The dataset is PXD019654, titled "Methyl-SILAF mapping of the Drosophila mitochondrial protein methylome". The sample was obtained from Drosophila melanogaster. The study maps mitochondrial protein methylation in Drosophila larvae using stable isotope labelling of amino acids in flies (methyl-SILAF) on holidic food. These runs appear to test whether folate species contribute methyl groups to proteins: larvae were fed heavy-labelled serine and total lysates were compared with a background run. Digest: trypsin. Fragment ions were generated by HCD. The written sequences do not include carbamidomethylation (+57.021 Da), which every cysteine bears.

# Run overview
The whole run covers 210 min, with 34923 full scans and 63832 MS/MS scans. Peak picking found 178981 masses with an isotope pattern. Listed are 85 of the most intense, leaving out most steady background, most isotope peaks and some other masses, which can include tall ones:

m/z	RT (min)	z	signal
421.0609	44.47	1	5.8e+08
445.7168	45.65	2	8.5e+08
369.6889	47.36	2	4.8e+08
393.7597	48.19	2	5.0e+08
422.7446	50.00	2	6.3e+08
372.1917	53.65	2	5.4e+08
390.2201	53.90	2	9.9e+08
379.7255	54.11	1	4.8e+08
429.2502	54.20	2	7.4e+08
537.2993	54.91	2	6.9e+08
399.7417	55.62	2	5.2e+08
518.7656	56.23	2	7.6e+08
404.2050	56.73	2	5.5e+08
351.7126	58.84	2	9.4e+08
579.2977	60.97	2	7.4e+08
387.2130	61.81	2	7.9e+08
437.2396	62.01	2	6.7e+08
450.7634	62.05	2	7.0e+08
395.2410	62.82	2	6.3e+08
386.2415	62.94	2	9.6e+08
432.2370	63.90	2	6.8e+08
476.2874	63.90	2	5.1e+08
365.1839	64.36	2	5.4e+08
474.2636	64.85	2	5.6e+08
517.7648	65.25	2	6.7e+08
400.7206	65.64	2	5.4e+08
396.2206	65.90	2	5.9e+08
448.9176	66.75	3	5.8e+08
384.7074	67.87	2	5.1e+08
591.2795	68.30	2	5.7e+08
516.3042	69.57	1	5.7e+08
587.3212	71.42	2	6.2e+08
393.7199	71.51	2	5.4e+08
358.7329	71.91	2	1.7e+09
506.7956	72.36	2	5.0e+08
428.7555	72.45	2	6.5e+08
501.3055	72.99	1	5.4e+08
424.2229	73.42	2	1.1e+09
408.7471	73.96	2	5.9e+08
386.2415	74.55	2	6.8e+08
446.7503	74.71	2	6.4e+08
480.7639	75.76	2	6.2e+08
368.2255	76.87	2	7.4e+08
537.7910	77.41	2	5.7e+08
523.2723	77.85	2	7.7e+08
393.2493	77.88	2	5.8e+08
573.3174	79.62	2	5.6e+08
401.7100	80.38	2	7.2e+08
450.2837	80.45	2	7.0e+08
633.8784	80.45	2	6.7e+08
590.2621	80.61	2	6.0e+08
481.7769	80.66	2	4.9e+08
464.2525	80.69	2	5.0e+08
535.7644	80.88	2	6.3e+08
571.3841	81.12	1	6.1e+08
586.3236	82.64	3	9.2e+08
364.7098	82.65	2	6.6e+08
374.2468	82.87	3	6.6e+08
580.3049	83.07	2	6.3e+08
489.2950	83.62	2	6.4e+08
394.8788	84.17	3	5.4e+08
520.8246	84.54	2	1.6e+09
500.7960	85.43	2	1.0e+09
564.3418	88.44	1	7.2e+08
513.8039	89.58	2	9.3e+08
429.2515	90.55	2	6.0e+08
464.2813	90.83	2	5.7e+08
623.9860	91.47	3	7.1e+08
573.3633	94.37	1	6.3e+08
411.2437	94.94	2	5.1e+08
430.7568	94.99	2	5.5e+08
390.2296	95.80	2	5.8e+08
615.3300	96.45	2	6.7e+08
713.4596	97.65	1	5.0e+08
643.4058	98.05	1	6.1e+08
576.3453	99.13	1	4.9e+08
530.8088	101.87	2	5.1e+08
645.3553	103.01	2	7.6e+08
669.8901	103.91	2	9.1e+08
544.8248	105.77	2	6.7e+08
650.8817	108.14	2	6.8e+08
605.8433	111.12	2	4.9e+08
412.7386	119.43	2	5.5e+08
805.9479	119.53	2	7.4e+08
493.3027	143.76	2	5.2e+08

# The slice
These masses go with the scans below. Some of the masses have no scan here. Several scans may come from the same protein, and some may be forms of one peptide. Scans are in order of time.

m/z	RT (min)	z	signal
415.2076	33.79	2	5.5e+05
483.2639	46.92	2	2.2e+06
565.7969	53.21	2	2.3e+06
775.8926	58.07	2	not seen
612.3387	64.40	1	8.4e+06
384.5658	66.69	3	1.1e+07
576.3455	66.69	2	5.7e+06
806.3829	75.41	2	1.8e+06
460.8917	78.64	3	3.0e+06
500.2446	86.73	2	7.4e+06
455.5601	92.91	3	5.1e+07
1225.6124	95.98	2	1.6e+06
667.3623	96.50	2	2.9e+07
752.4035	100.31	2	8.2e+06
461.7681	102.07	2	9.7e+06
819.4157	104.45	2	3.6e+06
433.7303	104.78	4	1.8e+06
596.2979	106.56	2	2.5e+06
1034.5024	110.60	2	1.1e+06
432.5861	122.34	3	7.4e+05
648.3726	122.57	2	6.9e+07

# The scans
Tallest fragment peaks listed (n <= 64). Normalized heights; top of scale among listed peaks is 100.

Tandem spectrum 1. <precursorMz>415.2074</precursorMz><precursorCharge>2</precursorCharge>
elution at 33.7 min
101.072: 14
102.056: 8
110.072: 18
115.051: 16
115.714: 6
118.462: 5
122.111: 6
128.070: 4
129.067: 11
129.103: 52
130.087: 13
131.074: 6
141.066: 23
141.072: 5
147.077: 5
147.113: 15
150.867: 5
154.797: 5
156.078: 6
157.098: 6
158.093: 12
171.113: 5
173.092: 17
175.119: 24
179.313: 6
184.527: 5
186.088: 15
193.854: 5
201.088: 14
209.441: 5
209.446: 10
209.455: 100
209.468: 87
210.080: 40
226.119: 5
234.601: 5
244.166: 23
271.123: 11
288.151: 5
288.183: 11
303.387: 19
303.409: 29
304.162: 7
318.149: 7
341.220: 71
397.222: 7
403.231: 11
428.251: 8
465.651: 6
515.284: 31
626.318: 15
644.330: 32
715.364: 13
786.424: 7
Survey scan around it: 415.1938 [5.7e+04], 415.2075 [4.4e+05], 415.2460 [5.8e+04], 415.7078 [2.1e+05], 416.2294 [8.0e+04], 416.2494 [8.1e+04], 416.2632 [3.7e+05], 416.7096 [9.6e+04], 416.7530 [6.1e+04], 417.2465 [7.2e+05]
Leading candidate: GGAESSPPK, probability 99%
From: MICOS complex subunit MIC13 homolog QIL1 (QIL1, Q9VVH3)
Fragment annotation: 102.056 = Imm-E, 115.051 = b2, 129.103 = y1-H2O, 130.087 = y1-NH3, 147.113 = y1, 158.093 = a3, 186.088 = b3, 244.166 = y2, 341.220 = y3, 428.251 = y4, 515.284 = y5, 626.318 = y6-H2O, 644.330 = y6, 715.364 = y7

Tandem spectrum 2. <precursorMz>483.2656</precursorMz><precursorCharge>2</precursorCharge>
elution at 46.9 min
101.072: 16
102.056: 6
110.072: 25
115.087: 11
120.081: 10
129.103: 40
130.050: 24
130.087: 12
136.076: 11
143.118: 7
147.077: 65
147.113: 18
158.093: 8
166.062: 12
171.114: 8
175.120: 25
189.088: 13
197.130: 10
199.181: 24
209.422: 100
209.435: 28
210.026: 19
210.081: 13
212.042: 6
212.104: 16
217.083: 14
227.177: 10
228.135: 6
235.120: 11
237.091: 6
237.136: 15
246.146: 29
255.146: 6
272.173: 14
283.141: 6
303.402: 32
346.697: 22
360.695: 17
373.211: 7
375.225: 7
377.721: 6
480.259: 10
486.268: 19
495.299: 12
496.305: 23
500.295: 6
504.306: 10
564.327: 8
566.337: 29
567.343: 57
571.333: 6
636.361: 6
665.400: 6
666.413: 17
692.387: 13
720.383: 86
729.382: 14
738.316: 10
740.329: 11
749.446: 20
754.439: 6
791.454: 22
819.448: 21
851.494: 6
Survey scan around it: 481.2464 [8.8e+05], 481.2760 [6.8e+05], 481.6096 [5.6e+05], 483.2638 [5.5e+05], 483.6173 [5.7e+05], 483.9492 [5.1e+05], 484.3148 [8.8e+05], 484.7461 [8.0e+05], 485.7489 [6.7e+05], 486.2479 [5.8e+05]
Leading candidate: SELRPHVQ, probability 98%
From: MICOS complex subunit MIC13 homolog QIL1 (QIL1, Q9VVH3)
Fragment annotation: 101.072 = Imm-Q, 102.056 = Imm-E, 110.072 = Imm-H, 130.050 = y1-NH3, 147.077 = y1, 189.088 = a2, 217.083 = b2, 228.135 = y2-H2O, 246.146 = y2, 360.695 = b6 2+, 375.225 = y6 2+, 480.259 = y4, 486.268 = b4, 504.306 = int(LRPH), 636.361 = y5, 692.387 = a6, 720.383 = b6, 749.446 = y6, 791.454 = a7, 819.448 = b7

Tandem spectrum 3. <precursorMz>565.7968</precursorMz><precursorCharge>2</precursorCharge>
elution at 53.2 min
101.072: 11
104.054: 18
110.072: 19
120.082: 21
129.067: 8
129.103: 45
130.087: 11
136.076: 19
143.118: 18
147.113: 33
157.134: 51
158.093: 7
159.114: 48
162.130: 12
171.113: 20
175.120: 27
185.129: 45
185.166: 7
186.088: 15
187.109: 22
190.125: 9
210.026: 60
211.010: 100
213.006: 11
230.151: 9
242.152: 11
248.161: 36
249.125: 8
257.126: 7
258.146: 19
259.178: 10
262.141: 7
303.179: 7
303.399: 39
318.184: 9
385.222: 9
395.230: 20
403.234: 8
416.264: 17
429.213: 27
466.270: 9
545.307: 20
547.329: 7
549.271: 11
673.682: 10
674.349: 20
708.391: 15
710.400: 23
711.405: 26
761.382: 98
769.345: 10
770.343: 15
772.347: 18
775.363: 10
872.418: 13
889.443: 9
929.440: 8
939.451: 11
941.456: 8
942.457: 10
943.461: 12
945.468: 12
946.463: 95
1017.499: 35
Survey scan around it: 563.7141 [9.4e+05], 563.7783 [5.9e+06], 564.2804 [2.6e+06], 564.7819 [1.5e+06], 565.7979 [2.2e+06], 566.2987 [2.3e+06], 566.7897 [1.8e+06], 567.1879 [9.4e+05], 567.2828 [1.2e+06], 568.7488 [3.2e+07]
Leading candidate: LAGQSEELQR, probability 99%
From: Decaprenyl diphosphate synthase subunit 2, isoform A (Pdss2, Q9VP87)
Fragment annotation: 101.072 = Imm-Q, 157.134 = a2, 158.093 = y1-NH3, 175.120 = y1, 185.129 = b2, 242.152 = b3, 257.126 = int(AGQ), 303.179 = y2, 416.264 = y3, 545.307 = y4, 674.349 = y5, 761.382 = y6, 872.418 = y7-NH3, 889.443 = y7, 929.440 = y8-NH3, 939.451 = b9-NH3, 946.463 = y8, 1017.499 = y9

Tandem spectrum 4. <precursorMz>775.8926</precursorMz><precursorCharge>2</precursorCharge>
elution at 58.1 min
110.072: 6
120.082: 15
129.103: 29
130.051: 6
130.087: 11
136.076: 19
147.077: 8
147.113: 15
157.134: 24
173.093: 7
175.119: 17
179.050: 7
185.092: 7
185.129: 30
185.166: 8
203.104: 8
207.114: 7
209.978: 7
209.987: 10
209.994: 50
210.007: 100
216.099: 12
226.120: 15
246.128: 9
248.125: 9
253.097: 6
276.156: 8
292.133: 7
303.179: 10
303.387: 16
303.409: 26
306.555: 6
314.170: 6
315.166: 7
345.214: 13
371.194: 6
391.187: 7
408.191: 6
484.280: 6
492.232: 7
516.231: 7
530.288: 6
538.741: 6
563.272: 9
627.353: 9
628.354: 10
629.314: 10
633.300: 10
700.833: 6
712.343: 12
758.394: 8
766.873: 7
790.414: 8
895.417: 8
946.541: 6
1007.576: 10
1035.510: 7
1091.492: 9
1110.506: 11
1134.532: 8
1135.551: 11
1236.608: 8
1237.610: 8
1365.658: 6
Leading candidate: unknown

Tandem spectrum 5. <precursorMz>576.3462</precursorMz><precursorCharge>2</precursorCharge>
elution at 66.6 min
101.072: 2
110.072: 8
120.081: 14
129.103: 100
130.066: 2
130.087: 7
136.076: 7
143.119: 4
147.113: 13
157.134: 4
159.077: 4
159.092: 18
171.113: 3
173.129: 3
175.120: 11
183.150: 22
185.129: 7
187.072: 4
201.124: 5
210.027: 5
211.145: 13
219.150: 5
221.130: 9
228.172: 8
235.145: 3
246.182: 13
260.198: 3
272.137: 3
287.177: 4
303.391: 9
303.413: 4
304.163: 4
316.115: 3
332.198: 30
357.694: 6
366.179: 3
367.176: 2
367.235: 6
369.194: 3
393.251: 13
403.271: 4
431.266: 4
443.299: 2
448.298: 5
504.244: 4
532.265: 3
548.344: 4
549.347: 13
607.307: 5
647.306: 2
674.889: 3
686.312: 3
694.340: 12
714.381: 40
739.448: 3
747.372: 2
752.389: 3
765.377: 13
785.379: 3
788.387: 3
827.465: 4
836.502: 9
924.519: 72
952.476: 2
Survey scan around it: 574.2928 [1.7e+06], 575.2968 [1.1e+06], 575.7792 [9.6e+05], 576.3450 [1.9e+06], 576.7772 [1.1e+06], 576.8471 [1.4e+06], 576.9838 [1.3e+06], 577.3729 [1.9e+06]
Leading candidate: VKPLPLAEER, probability 98%
From: GM02445p (Dmel\CG11679, Q9VXQ8)
Fragment annotation: 175.120 = y1, 211.145 = b2-NH3, 228.172 = b2, 304.163 = y2, 357.694 = y6 2+, 504.244 = y4, 714.381 = y6, 827.465 = y7, 924.519 = y8

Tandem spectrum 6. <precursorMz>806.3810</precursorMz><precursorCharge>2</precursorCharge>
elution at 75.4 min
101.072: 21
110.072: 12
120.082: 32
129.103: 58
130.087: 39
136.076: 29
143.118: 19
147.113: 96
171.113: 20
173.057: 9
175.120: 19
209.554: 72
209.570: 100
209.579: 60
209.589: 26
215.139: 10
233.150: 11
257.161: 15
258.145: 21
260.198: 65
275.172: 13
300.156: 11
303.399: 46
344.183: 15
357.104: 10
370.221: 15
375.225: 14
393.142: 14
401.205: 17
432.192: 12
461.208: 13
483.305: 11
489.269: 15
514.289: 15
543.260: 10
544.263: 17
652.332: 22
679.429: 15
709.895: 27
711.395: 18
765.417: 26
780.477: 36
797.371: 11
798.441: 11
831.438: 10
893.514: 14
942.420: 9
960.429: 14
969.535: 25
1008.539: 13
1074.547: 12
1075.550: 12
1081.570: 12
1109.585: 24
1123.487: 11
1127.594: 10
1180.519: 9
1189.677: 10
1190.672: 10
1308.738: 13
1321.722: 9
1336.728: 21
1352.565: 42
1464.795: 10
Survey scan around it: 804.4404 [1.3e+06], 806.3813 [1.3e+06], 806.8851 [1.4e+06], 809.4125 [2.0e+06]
Leading candidate: GDSDQTDKLYNDIK, probability 99%
From: MICOS complex subunit MIC13 homolog QIL1 (QIL1, Q9VVH3)
Fragment annotation: 101.072 = Imm-Q, 129.103 = y1-H2O, 130.087 = y1-NH3, 136.076 = Imm-Y, 147.113 = y1, 173.057 = b2, 260.198 = y2, 357.104 = b4-H2O, 375.225 = y3, 393.142 = int(YND), 489.269 = y4, 652.332 = y5, 765.417 = y6, 797.371 = precursor-H2O 2+, 893.514 = y7, 942.420 = b9-H2O, 960.429 = b9, 1008.539 = y8, 1109.585 = y9, 1123.487 = b10, 1352.565 = b12

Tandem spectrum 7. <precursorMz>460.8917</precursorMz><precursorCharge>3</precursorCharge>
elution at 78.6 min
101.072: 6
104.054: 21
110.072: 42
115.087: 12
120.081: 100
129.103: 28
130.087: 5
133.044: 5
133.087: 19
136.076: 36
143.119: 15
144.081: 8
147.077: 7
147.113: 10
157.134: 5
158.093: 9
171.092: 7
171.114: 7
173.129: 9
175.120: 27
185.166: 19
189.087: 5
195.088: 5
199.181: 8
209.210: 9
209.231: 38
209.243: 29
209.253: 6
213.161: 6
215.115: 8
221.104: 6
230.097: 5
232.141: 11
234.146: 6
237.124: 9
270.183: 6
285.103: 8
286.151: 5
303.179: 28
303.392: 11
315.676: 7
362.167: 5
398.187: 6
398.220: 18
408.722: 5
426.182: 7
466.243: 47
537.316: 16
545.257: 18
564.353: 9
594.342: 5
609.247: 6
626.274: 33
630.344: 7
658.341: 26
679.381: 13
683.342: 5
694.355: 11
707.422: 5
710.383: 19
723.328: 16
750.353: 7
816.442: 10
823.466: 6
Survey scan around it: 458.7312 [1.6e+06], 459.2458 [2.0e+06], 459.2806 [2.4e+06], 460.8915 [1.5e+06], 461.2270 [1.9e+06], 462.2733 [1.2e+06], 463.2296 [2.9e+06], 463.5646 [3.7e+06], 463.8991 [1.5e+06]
Leading candidate: FIHM[+15.9949]LPCYAGR, probability 99%
From: MICOS complex subunit MIC13 homolog QIL1 (QIL1, Q9VVH3)
Fragment annotation: 104.054 = Imm-M, 110.072 = Imm-H, 120.081 = Imm-F, 133.044 = Imm-C(cam), 136.076 = Imm-Y, 158.093 = y1-NH3, 175.120 = y1, 215.115 = y2-NH3, 232.141 = y2, 285.103 = int(HM[+15.9949]), 286.151 = y3-NH3, 303.179 = y3, 362.167 = y6 2+, 398.187 = int(IHM[+15.9949]), 398.220 = b3, 466.243 = y4, 545.257 = b4, 594.342 = b5-CH4SO, 609.247 = y5-NH3, 626.274 = y5, 630.344 = a5, 658.341 = b5, 723.328 = y6

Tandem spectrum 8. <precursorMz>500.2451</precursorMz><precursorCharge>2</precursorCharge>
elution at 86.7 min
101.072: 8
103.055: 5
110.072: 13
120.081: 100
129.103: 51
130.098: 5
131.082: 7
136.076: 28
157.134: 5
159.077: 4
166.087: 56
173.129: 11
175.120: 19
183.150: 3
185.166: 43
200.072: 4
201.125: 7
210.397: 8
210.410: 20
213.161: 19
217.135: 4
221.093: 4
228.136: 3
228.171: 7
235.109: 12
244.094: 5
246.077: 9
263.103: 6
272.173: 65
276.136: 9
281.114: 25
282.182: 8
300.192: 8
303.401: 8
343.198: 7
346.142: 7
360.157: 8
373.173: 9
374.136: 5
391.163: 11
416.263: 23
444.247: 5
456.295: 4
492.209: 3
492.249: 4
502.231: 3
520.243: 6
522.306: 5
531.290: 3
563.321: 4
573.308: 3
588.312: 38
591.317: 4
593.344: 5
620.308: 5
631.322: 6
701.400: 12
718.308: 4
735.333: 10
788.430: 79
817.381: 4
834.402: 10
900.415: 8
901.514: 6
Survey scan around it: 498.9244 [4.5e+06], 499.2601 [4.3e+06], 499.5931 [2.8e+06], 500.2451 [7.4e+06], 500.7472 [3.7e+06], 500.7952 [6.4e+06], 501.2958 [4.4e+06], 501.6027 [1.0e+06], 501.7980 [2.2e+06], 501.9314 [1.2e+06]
Leading candidate: VKDTFQDF, probability 99%
From: MICOS complex subunit MIC13 homolog QIL1 (QIL1, Q9VVH3)
Fragment annotation: 101.072 = Imm-Q, 120.081 = Imm-F, 166.087 = y1, 228.171 = b2, 263.103 = y2-H2O, 281.114 = y2, 343.198 = b3, 391.163 = y3-H2O, 444.247 = b4, 492.209 = int(DTFQ), 492.249 = int(KDTF), 563.321 = a5, 573.308 = b5-H2O, 591.317 = b5, 817.381 = b7-NH3, 834.402 = b7, 900.415 = y7

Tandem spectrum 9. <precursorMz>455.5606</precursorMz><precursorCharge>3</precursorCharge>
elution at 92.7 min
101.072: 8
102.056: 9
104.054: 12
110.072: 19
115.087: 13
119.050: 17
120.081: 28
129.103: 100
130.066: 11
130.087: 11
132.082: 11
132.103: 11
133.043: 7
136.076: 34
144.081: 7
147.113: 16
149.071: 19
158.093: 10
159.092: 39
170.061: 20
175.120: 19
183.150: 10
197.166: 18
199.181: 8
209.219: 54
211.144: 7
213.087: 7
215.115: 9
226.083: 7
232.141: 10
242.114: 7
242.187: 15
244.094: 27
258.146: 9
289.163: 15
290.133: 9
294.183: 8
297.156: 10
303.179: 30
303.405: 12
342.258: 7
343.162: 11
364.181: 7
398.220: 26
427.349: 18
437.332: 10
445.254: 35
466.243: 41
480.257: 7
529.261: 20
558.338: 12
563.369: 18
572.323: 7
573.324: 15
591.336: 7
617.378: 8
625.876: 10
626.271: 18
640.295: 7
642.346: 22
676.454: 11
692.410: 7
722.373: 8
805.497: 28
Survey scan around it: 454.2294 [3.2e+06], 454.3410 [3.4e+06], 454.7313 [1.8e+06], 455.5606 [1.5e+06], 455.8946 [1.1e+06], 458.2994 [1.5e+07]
Against scan 7, this peptide measures about 15.99 Da lighter. Recurring here: scan 7's b3, y1, y2, y3, y4 and y5. Moved by the same mass: that scan's b4 to 529.261, b5 to 642.346.
Leading candidate: FIHMLPCYAGR, probability 99%
From: MICOS complex subunit MIC13 homolog QIL1 (QIL1, Q9VVH3)
Fragment annotation: 104.054 = Imm-M, 110.072 = Imm-H, 120.081 = Imm-F, 133.043 = Imm-C(cam), 136.076 = Imm-Y, 158.093 = y1-NH3, 175.120 = y1, 215.115 = y2-NH3, 232.141 = y2, 303.179 = y3, 398.220 = b3, 466.243 = y4, 529.261 = b4, 626.271 = y5, 642.346 = b5

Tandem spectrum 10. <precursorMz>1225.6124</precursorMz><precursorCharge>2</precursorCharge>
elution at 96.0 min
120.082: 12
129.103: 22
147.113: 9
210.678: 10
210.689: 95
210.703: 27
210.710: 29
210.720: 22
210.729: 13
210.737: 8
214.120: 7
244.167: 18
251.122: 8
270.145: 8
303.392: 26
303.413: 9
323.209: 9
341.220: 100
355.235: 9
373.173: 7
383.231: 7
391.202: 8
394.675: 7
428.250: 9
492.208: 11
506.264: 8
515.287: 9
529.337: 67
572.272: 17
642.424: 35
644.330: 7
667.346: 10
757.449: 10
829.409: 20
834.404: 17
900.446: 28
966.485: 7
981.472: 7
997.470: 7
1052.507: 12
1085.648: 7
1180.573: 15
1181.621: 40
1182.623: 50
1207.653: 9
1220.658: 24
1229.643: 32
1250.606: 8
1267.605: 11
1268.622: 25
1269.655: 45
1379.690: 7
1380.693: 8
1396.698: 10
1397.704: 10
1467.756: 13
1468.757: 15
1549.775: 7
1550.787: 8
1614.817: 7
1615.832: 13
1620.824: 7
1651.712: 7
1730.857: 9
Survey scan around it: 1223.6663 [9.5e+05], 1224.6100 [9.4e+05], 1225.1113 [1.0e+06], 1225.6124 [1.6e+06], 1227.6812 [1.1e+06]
Leading candidate: VKDTFQDFAQSPAIAGGAESSPPK picked at isotope +2, probability 99%
From: MICOS complex subunit MIC13 homolog QIL1 (QIL1, Q9VVH3)
Fragment annotation: 120.082 = Imm-F, 129.103 = y1-H2O, 147.113 = y1, 244.167 = y2, 323.209 = y3-H2O, 341.220 = y3, 428.250 = y4, 492.208 = int(DTFQ), 515.287 = y5, 644.330 = y6, 829.409 = y9, 834.404 = b7, 900.446 = y10, 981.472 = b8, 1052.507 = b9, 1180.573 = b10, 1181.621 = y13, 1182.623 = y13 M+1, 1267.605 = b11, 1379.690 = y15-NH3, 1380.693 = y15-NH3 M+1, 1396.698 = y15, 1397.704 = y15 M+1, 1467.756 = y16, 1468.757 = y16 M+1, 1614.817 = y17, 1615.832 = y17 M+1

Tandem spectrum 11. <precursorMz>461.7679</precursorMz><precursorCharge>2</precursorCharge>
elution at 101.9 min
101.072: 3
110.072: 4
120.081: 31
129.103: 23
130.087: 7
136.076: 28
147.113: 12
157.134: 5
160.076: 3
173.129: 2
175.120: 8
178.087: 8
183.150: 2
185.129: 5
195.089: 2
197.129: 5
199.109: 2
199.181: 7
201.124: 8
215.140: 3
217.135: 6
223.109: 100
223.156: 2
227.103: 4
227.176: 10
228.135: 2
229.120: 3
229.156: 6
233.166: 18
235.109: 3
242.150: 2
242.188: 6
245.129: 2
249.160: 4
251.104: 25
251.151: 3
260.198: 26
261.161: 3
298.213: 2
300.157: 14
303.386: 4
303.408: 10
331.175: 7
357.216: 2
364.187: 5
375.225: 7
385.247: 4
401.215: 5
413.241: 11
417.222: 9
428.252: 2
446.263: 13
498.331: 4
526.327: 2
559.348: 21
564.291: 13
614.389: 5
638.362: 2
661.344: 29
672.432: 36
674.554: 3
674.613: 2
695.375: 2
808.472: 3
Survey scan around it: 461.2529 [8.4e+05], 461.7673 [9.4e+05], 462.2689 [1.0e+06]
Leading candidate: SYLIDLAK, probability 55%
From: RAW (raw, Q9NJ08), if the peptide is right
Fragment annotation: 129.103 = y1-H2O, 130.087 = y1-NH3, 136.076 = Imm-Y, 147.113 = y1, 157.134 = int(LA-CO), 185.129 = int(LA), 199.181 = int(LI-CO), 201.124 = y2-NH3, 223.109 = a2, 227.176 = int(LI), 229.120 = int(ID), 251.104 = b2, 300.157 = int(DLA), 364.187 = b3, 413.241 = int(IDLA), 428.252 = y4-H2O, 446.263 = y4, 559.348 = y5, 672.432 = y6

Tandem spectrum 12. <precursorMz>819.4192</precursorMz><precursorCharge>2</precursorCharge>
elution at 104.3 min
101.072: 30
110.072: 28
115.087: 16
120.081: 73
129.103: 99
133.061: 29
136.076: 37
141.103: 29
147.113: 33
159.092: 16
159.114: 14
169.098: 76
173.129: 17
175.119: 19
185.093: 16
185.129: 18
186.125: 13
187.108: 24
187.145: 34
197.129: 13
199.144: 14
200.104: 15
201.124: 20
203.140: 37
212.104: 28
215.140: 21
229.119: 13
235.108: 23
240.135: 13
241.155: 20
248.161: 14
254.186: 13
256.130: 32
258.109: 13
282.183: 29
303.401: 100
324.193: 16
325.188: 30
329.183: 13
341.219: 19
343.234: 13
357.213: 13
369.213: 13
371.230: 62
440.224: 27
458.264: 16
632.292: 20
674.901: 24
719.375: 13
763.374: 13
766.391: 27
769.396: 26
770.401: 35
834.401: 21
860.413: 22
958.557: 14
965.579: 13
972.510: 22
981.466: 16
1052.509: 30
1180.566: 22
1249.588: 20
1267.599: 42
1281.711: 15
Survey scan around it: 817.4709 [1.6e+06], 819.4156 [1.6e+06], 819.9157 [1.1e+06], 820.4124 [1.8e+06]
Leading candidate: VKDTFQDFAQSPAIA, probability 99%
From: MICOS complex subunit MIC13 homolog QIL1 (QIL1, Q9VVH3)
Fragment annotation: 101.072 = Imm-Q, 120.081 = Imm-F, 185.129 = y2-H2O, 203.140 = y2, 256.130 = int(SPA), 282.183 = int(PAI), 325.188 = b3-H2O, 369.213 = int(SPAI), 371.230 = y4, 458.264 = y5, 719.375 = b6, 834.401 = b7, 981.466 = b8, 1052.509 = b9, 1180.566 = b10, 1249.588 = b11-H2O, 1267.599 = b11

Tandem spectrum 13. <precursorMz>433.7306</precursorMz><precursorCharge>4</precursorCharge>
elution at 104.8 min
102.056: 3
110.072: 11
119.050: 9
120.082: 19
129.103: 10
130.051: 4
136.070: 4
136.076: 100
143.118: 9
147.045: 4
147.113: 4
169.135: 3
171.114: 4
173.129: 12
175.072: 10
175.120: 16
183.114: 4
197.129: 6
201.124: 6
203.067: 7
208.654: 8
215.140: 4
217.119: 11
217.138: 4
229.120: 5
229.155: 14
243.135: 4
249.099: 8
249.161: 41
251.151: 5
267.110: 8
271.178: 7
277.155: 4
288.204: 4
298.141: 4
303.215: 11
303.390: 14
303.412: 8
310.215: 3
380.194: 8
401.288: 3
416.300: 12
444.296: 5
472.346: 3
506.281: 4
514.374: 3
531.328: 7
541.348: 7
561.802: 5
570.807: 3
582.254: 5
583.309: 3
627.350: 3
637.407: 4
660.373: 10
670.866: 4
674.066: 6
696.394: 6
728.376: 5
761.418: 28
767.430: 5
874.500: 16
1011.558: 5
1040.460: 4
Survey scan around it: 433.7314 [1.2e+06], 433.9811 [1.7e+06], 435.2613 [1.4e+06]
Leading candidate: YIDSIEHLTEDLKR, probability 99%
From: GM02445p (Dmel\CG11679, Q9VXQ8)
Fragment annotation: 102.056 = Imm-E, 110.072 = Imm-H, 136.076 = Imm-Y, 173.129 = int(SI-CO), 175.072 = int(DS-CO), 175.120 = y1, 183.114 = int(SI-H2O), 197.129 = int(LT-H2O), 201.124 = int(SI), 203.067 = int(DS), 208.654 = y3 2+, 215.140 = int(LT), 229.120 = int(ID), 243.135 = int(IE), 249.099 = int(EH-H2O), 249.161 = a2, 251.151 = int(HL), 267.110 = int(EH), 277.155 = b2, 303.215 = y2, 380.194 = int(IEH), 416.300 = y3, 506.281 = y8 2+, 531.328 = y4, 561.802 = y9-H2O 2+, 570.807 = y9 2+, 627.350 = y10 2+, 660.373 = y5, 670.866 = y11 2+, 728.376 = y12 2+, 761.418 = y6, 874.500 = y7, 1011.558 = y8

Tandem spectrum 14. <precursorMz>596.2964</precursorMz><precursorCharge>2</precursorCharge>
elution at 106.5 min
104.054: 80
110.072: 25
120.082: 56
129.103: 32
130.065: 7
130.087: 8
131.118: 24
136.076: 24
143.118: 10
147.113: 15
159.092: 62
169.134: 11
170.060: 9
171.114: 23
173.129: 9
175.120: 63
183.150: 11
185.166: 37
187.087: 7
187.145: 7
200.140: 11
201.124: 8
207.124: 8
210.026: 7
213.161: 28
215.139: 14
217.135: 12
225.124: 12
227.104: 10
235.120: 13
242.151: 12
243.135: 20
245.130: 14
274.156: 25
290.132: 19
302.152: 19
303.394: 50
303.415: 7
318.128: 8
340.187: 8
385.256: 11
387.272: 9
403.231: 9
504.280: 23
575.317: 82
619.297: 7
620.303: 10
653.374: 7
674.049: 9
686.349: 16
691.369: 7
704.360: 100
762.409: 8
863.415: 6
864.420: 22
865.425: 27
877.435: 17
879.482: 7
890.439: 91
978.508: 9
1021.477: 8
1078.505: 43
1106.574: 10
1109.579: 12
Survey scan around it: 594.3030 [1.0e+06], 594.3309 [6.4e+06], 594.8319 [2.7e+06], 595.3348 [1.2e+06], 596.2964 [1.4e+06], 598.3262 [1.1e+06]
Leading candidate: LGMWEATLDR, probability 99%
From: GM02445p (Dmel\CG11679, Q9VXQ8)
Fragment annotation: 104.054 = Imm-M, 143.118 = a2, 159.092 = Imm-W, 171.114 = b2, 175.120 = y1, 187.145 = int(TL-CO), 215.139 = int(TL), 274.156 = a3, 290.132 = int(MW-CO), 302.152 = b3, 318.128 = int(MW), 403.231 = y3, 504.280 = y4, 575.317 = y5, 686.349 = y6-H2O, 704.360 = y6, 890.439 = y7, 1021.477 = y8, 1078.505 = y9

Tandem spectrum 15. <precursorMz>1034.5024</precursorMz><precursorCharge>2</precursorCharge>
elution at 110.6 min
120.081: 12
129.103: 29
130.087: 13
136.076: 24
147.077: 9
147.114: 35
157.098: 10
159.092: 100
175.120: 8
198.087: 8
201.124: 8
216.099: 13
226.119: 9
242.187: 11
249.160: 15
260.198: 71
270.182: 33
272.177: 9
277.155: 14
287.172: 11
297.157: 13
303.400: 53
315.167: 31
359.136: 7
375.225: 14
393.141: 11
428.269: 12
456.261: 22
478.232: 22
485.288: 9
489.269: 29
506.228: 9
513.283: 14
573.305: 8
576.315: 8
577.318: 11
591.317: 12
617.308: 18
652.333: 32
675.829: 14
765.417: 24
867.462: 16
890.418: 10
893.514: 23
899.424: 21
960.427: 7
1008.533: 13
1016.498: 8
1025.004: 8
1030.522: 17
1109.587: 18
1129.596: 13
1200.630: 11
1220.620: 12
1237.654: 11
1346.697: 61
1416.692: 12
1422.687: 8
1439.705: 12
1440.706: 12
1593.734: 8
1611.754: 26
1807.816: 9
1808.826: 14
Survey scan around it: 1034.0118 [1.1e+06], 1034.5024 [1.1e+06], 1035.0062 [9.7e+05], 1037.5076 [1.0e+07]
Leading candidate: VGIWGDSDQTDKLYNDIK picked at isotope +1, probability 90%
From: MICOS complex subunit MIC13 homolog QIL1 (QIL1, Q9VVH3)
Fragment annotation: 129.103 = a2, 130.087 = y1-NH3, 136.076 = Imm-Y, 147.114 = y1, 157.098 = b2, 159.092 = Imm-W, 242.187 = a3, 249.160 = int(LY-CO), 260.198 = y2, 270.182 = b3, 277.155 = int(LY), 359.136 = int(WGD), 375.225 = y3, 393.141 = int(YND), 428.269 = a4, 456.261 = b4, 485.288 = a5, 489.269 = y4, 506.228 = int(LYND), 513.283 = b5, 652.333 = y5, 765.417 = y6, 890.418 = y15-H2O 2+, 893.514 = y7, 899.424 = y15 2+, 1008.533 = y8, 1025.004 = precursor-H2O 2+, 1109.587 = y9, 1220.620 = y10-NH3, 1237.654 = y10, 1422.687 = y12-NH3, 1439.705 = y12, 1440.706 = y12 M+1, 1593.734 = y14-H2O, 1611.754 = y14, 1807.816 = b16, 1808.826 = b16 M+1

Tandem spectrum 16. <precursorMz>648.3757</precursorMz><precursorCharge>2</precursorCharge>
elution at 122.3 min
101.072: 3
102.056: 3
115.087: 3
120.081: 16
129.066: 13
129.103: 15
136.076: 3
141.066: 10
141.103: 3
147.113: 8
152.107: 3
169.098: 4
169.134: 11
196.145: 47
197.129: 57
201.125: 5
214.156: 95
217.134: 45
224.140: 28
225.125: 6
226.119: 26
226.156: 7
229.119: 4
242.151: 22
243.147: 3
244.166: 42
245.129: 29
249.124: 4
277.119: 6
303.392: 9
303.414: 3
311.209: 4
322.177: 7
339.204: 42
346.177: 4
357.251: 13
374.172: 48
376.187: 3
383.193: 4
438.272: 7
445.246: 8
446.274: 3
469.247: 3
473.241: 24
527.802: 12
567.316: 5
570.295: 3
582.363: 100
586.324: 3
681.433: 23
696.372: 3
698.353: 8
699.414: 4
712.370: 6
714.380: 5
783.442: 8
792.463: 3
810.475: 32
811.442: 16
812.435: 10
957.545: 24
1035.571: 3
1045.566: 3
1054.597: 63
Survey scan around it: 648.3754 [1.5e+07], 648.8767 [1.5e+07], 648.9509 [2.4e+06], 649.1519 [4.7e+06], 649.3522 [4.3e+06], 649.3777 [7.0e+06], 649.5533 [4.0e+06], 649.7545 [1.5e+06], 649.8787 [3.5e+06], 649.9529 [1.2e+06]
Leading candidate: QLPFEVPQLPK, probability 99%
From: MICOS complex subunit MIC13 homolog QIL1 (QIL1, Q9VVH3)
Fragment annotation: 101.072 = a1, 102.056 = Imm-E, 120.081 = Imm-F, 129.103 = y1-H2O, 147.113 = y1, 169.134 = int(VP-CO), 197.129 = int(VP), 201.125 = int(EV-CO), 214.156 = a2, 217.134 = int(PF-CO), 224.140 = b2-H2O, 225.125 = b2-NH3, 226.119 = int(PQ), 226.156 = y2-H2O, 229.119 = int(EV), 242.151 = b2, 244.166 = y2, 245.129 = int(PF), 249.124 = int(FE-CO), 277.119 = int(FE), 311.209 = a3, 322.177 = b3-NH3, 339.204 = b3, 357.251 = y3, 374.172 = int(PFE), 376.187 = int(FEV), 438.272 = int(VPQL), 469.247 = b4-NH3, 473.241 = int(PFEV), 527.802 = y9 2+, 570.295 = int(PFEVP), 582.363 = y5, 681.433 = y6, 696.372 = b6-H2O, 698.353 = int(PFEVPQ), 714.380 = b6, 783.442 = a7, 792.463 = y7-H2O, 810.475 = y7, 811.442 = b7, 957.545 = y8, 1054.597 = y9

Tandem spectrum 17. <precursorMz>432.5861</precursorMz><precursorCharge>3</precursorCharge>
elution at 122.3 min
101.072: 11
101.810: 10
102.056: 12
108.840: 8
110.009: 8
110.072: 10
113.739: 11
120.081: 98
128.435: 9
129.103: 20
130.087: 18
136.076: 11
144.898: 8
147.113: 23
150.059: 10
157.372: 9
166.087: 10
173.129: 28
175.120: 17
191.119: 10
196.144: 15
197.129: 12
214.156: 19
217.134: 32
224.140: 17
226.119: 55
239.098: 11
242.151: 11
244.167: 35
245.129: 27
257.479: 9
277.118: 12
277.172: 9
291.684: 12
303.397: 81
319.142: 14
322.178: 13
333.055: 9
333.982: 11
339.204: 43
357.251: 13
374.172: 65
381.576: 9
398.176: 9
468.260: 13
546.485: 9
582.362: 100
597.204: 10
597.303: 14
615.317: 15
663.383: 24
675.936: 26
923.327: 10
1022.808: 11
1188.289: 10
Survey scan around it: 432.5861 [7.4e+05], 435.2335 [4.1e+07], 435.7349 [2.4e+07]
The same neutral mass as scan 16, at another charge and at about the same time. The peaks in common include that scan's b2, b3, y1, y2, y3 and y5.
Leading candidate: QLPFEVPQLPK, probability 99%
From: MICOS complex subunit MIC13 homolog QIL1 (QIL1, Q9VVH3)
Fragment annotation: 101.072 = a1, 102.056 = Imm-E, 120.081 = Imm-F, 129.103 = y1-H2O, 130.087 = y1-NH3, 147.113 = y1, 197.129 = int(VP), 214.156 = a2, 217.134 = int(PF-CO), 224.140 = b2-H2O, 226.119 = int(PQ), 242.151 = b2, 244.167 = y2, 245.129 = int(PF), 277.118 = int(FE), 291.684 = y5 2+, 322.178 = b3-NH3, 339.204 = b3, 357.251 = y3, 374.172 = int(PFE), 468.260 = b4-H2O, 582.362 = y5, 597.303 = b5-H2O, 615.317 = b5

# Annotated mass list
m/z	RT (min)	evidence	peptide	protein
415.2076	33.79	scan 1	GGAESSPPK	QIL1
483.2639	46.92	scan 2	SELRPHVQ	QIL1
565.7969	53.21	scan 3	LAGQSEELQR	Pdss2
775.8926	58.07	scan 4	unassigned	-
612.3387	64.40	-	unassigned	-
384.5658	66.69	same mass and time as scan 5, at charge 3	VKPLPLAEER	GM02445p (Q9VXQ8)
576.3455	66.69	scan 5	VKPLPLAEER	GM02445p (Q9VXQ8)
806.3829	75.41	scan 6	GDSDQTDKLYNDIK	QIL1
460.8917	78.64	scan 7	FIHM[+15.9949]LPCYAGR	QIL1
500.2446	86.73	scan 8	VKDTFQDF	QIL1
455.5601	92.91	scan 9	FIHMLPCYAGR	QIL1
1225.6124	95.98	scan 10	VKDTFQDFAQSPAIAGGAESSPPK picked at isotope +2	QIL1
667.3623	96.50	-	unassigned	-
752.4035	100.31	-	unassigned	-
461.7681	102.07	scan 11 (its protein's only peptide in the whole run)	SYLIDLAK (uncertain)	raw, if the peptide is right (rests on one peptide)
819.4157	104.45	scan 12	VKDTFQDFAQSPAIA	QIL1
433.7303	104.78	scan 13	YIDSIEHLTEDLKR	GM02445p (Q9VXQ8)
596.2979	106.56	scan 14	LGMWEATLDR	GM02445p (Q9VXQ8)
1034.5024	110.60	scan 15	VGIWGDSDQTDKLYNDIK picked at isotope +1	QIL1
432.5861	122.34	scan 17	QLPFEVPQLPK	QIL1
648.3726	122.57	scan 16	QLPFEVPQLPK	QIL1

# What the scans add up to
- Scans 1, 2, 6, 7, 8, 9, 10, 12, 15, 16 and 17: 9 peptides of MICOS complex subunit MIC13 homolog QIL1 (QIL1, Q9VVH3). These scans cover residues 22-47, 52-62, 84-94 and 99-122 of its 122 residues.
- Scans 5, 13 and 14: 3 peptides of GM02445p (Dmel\CG11679, Q9VXQ8). These scans cover residues 61-70 and 264-287 of its 420 residues.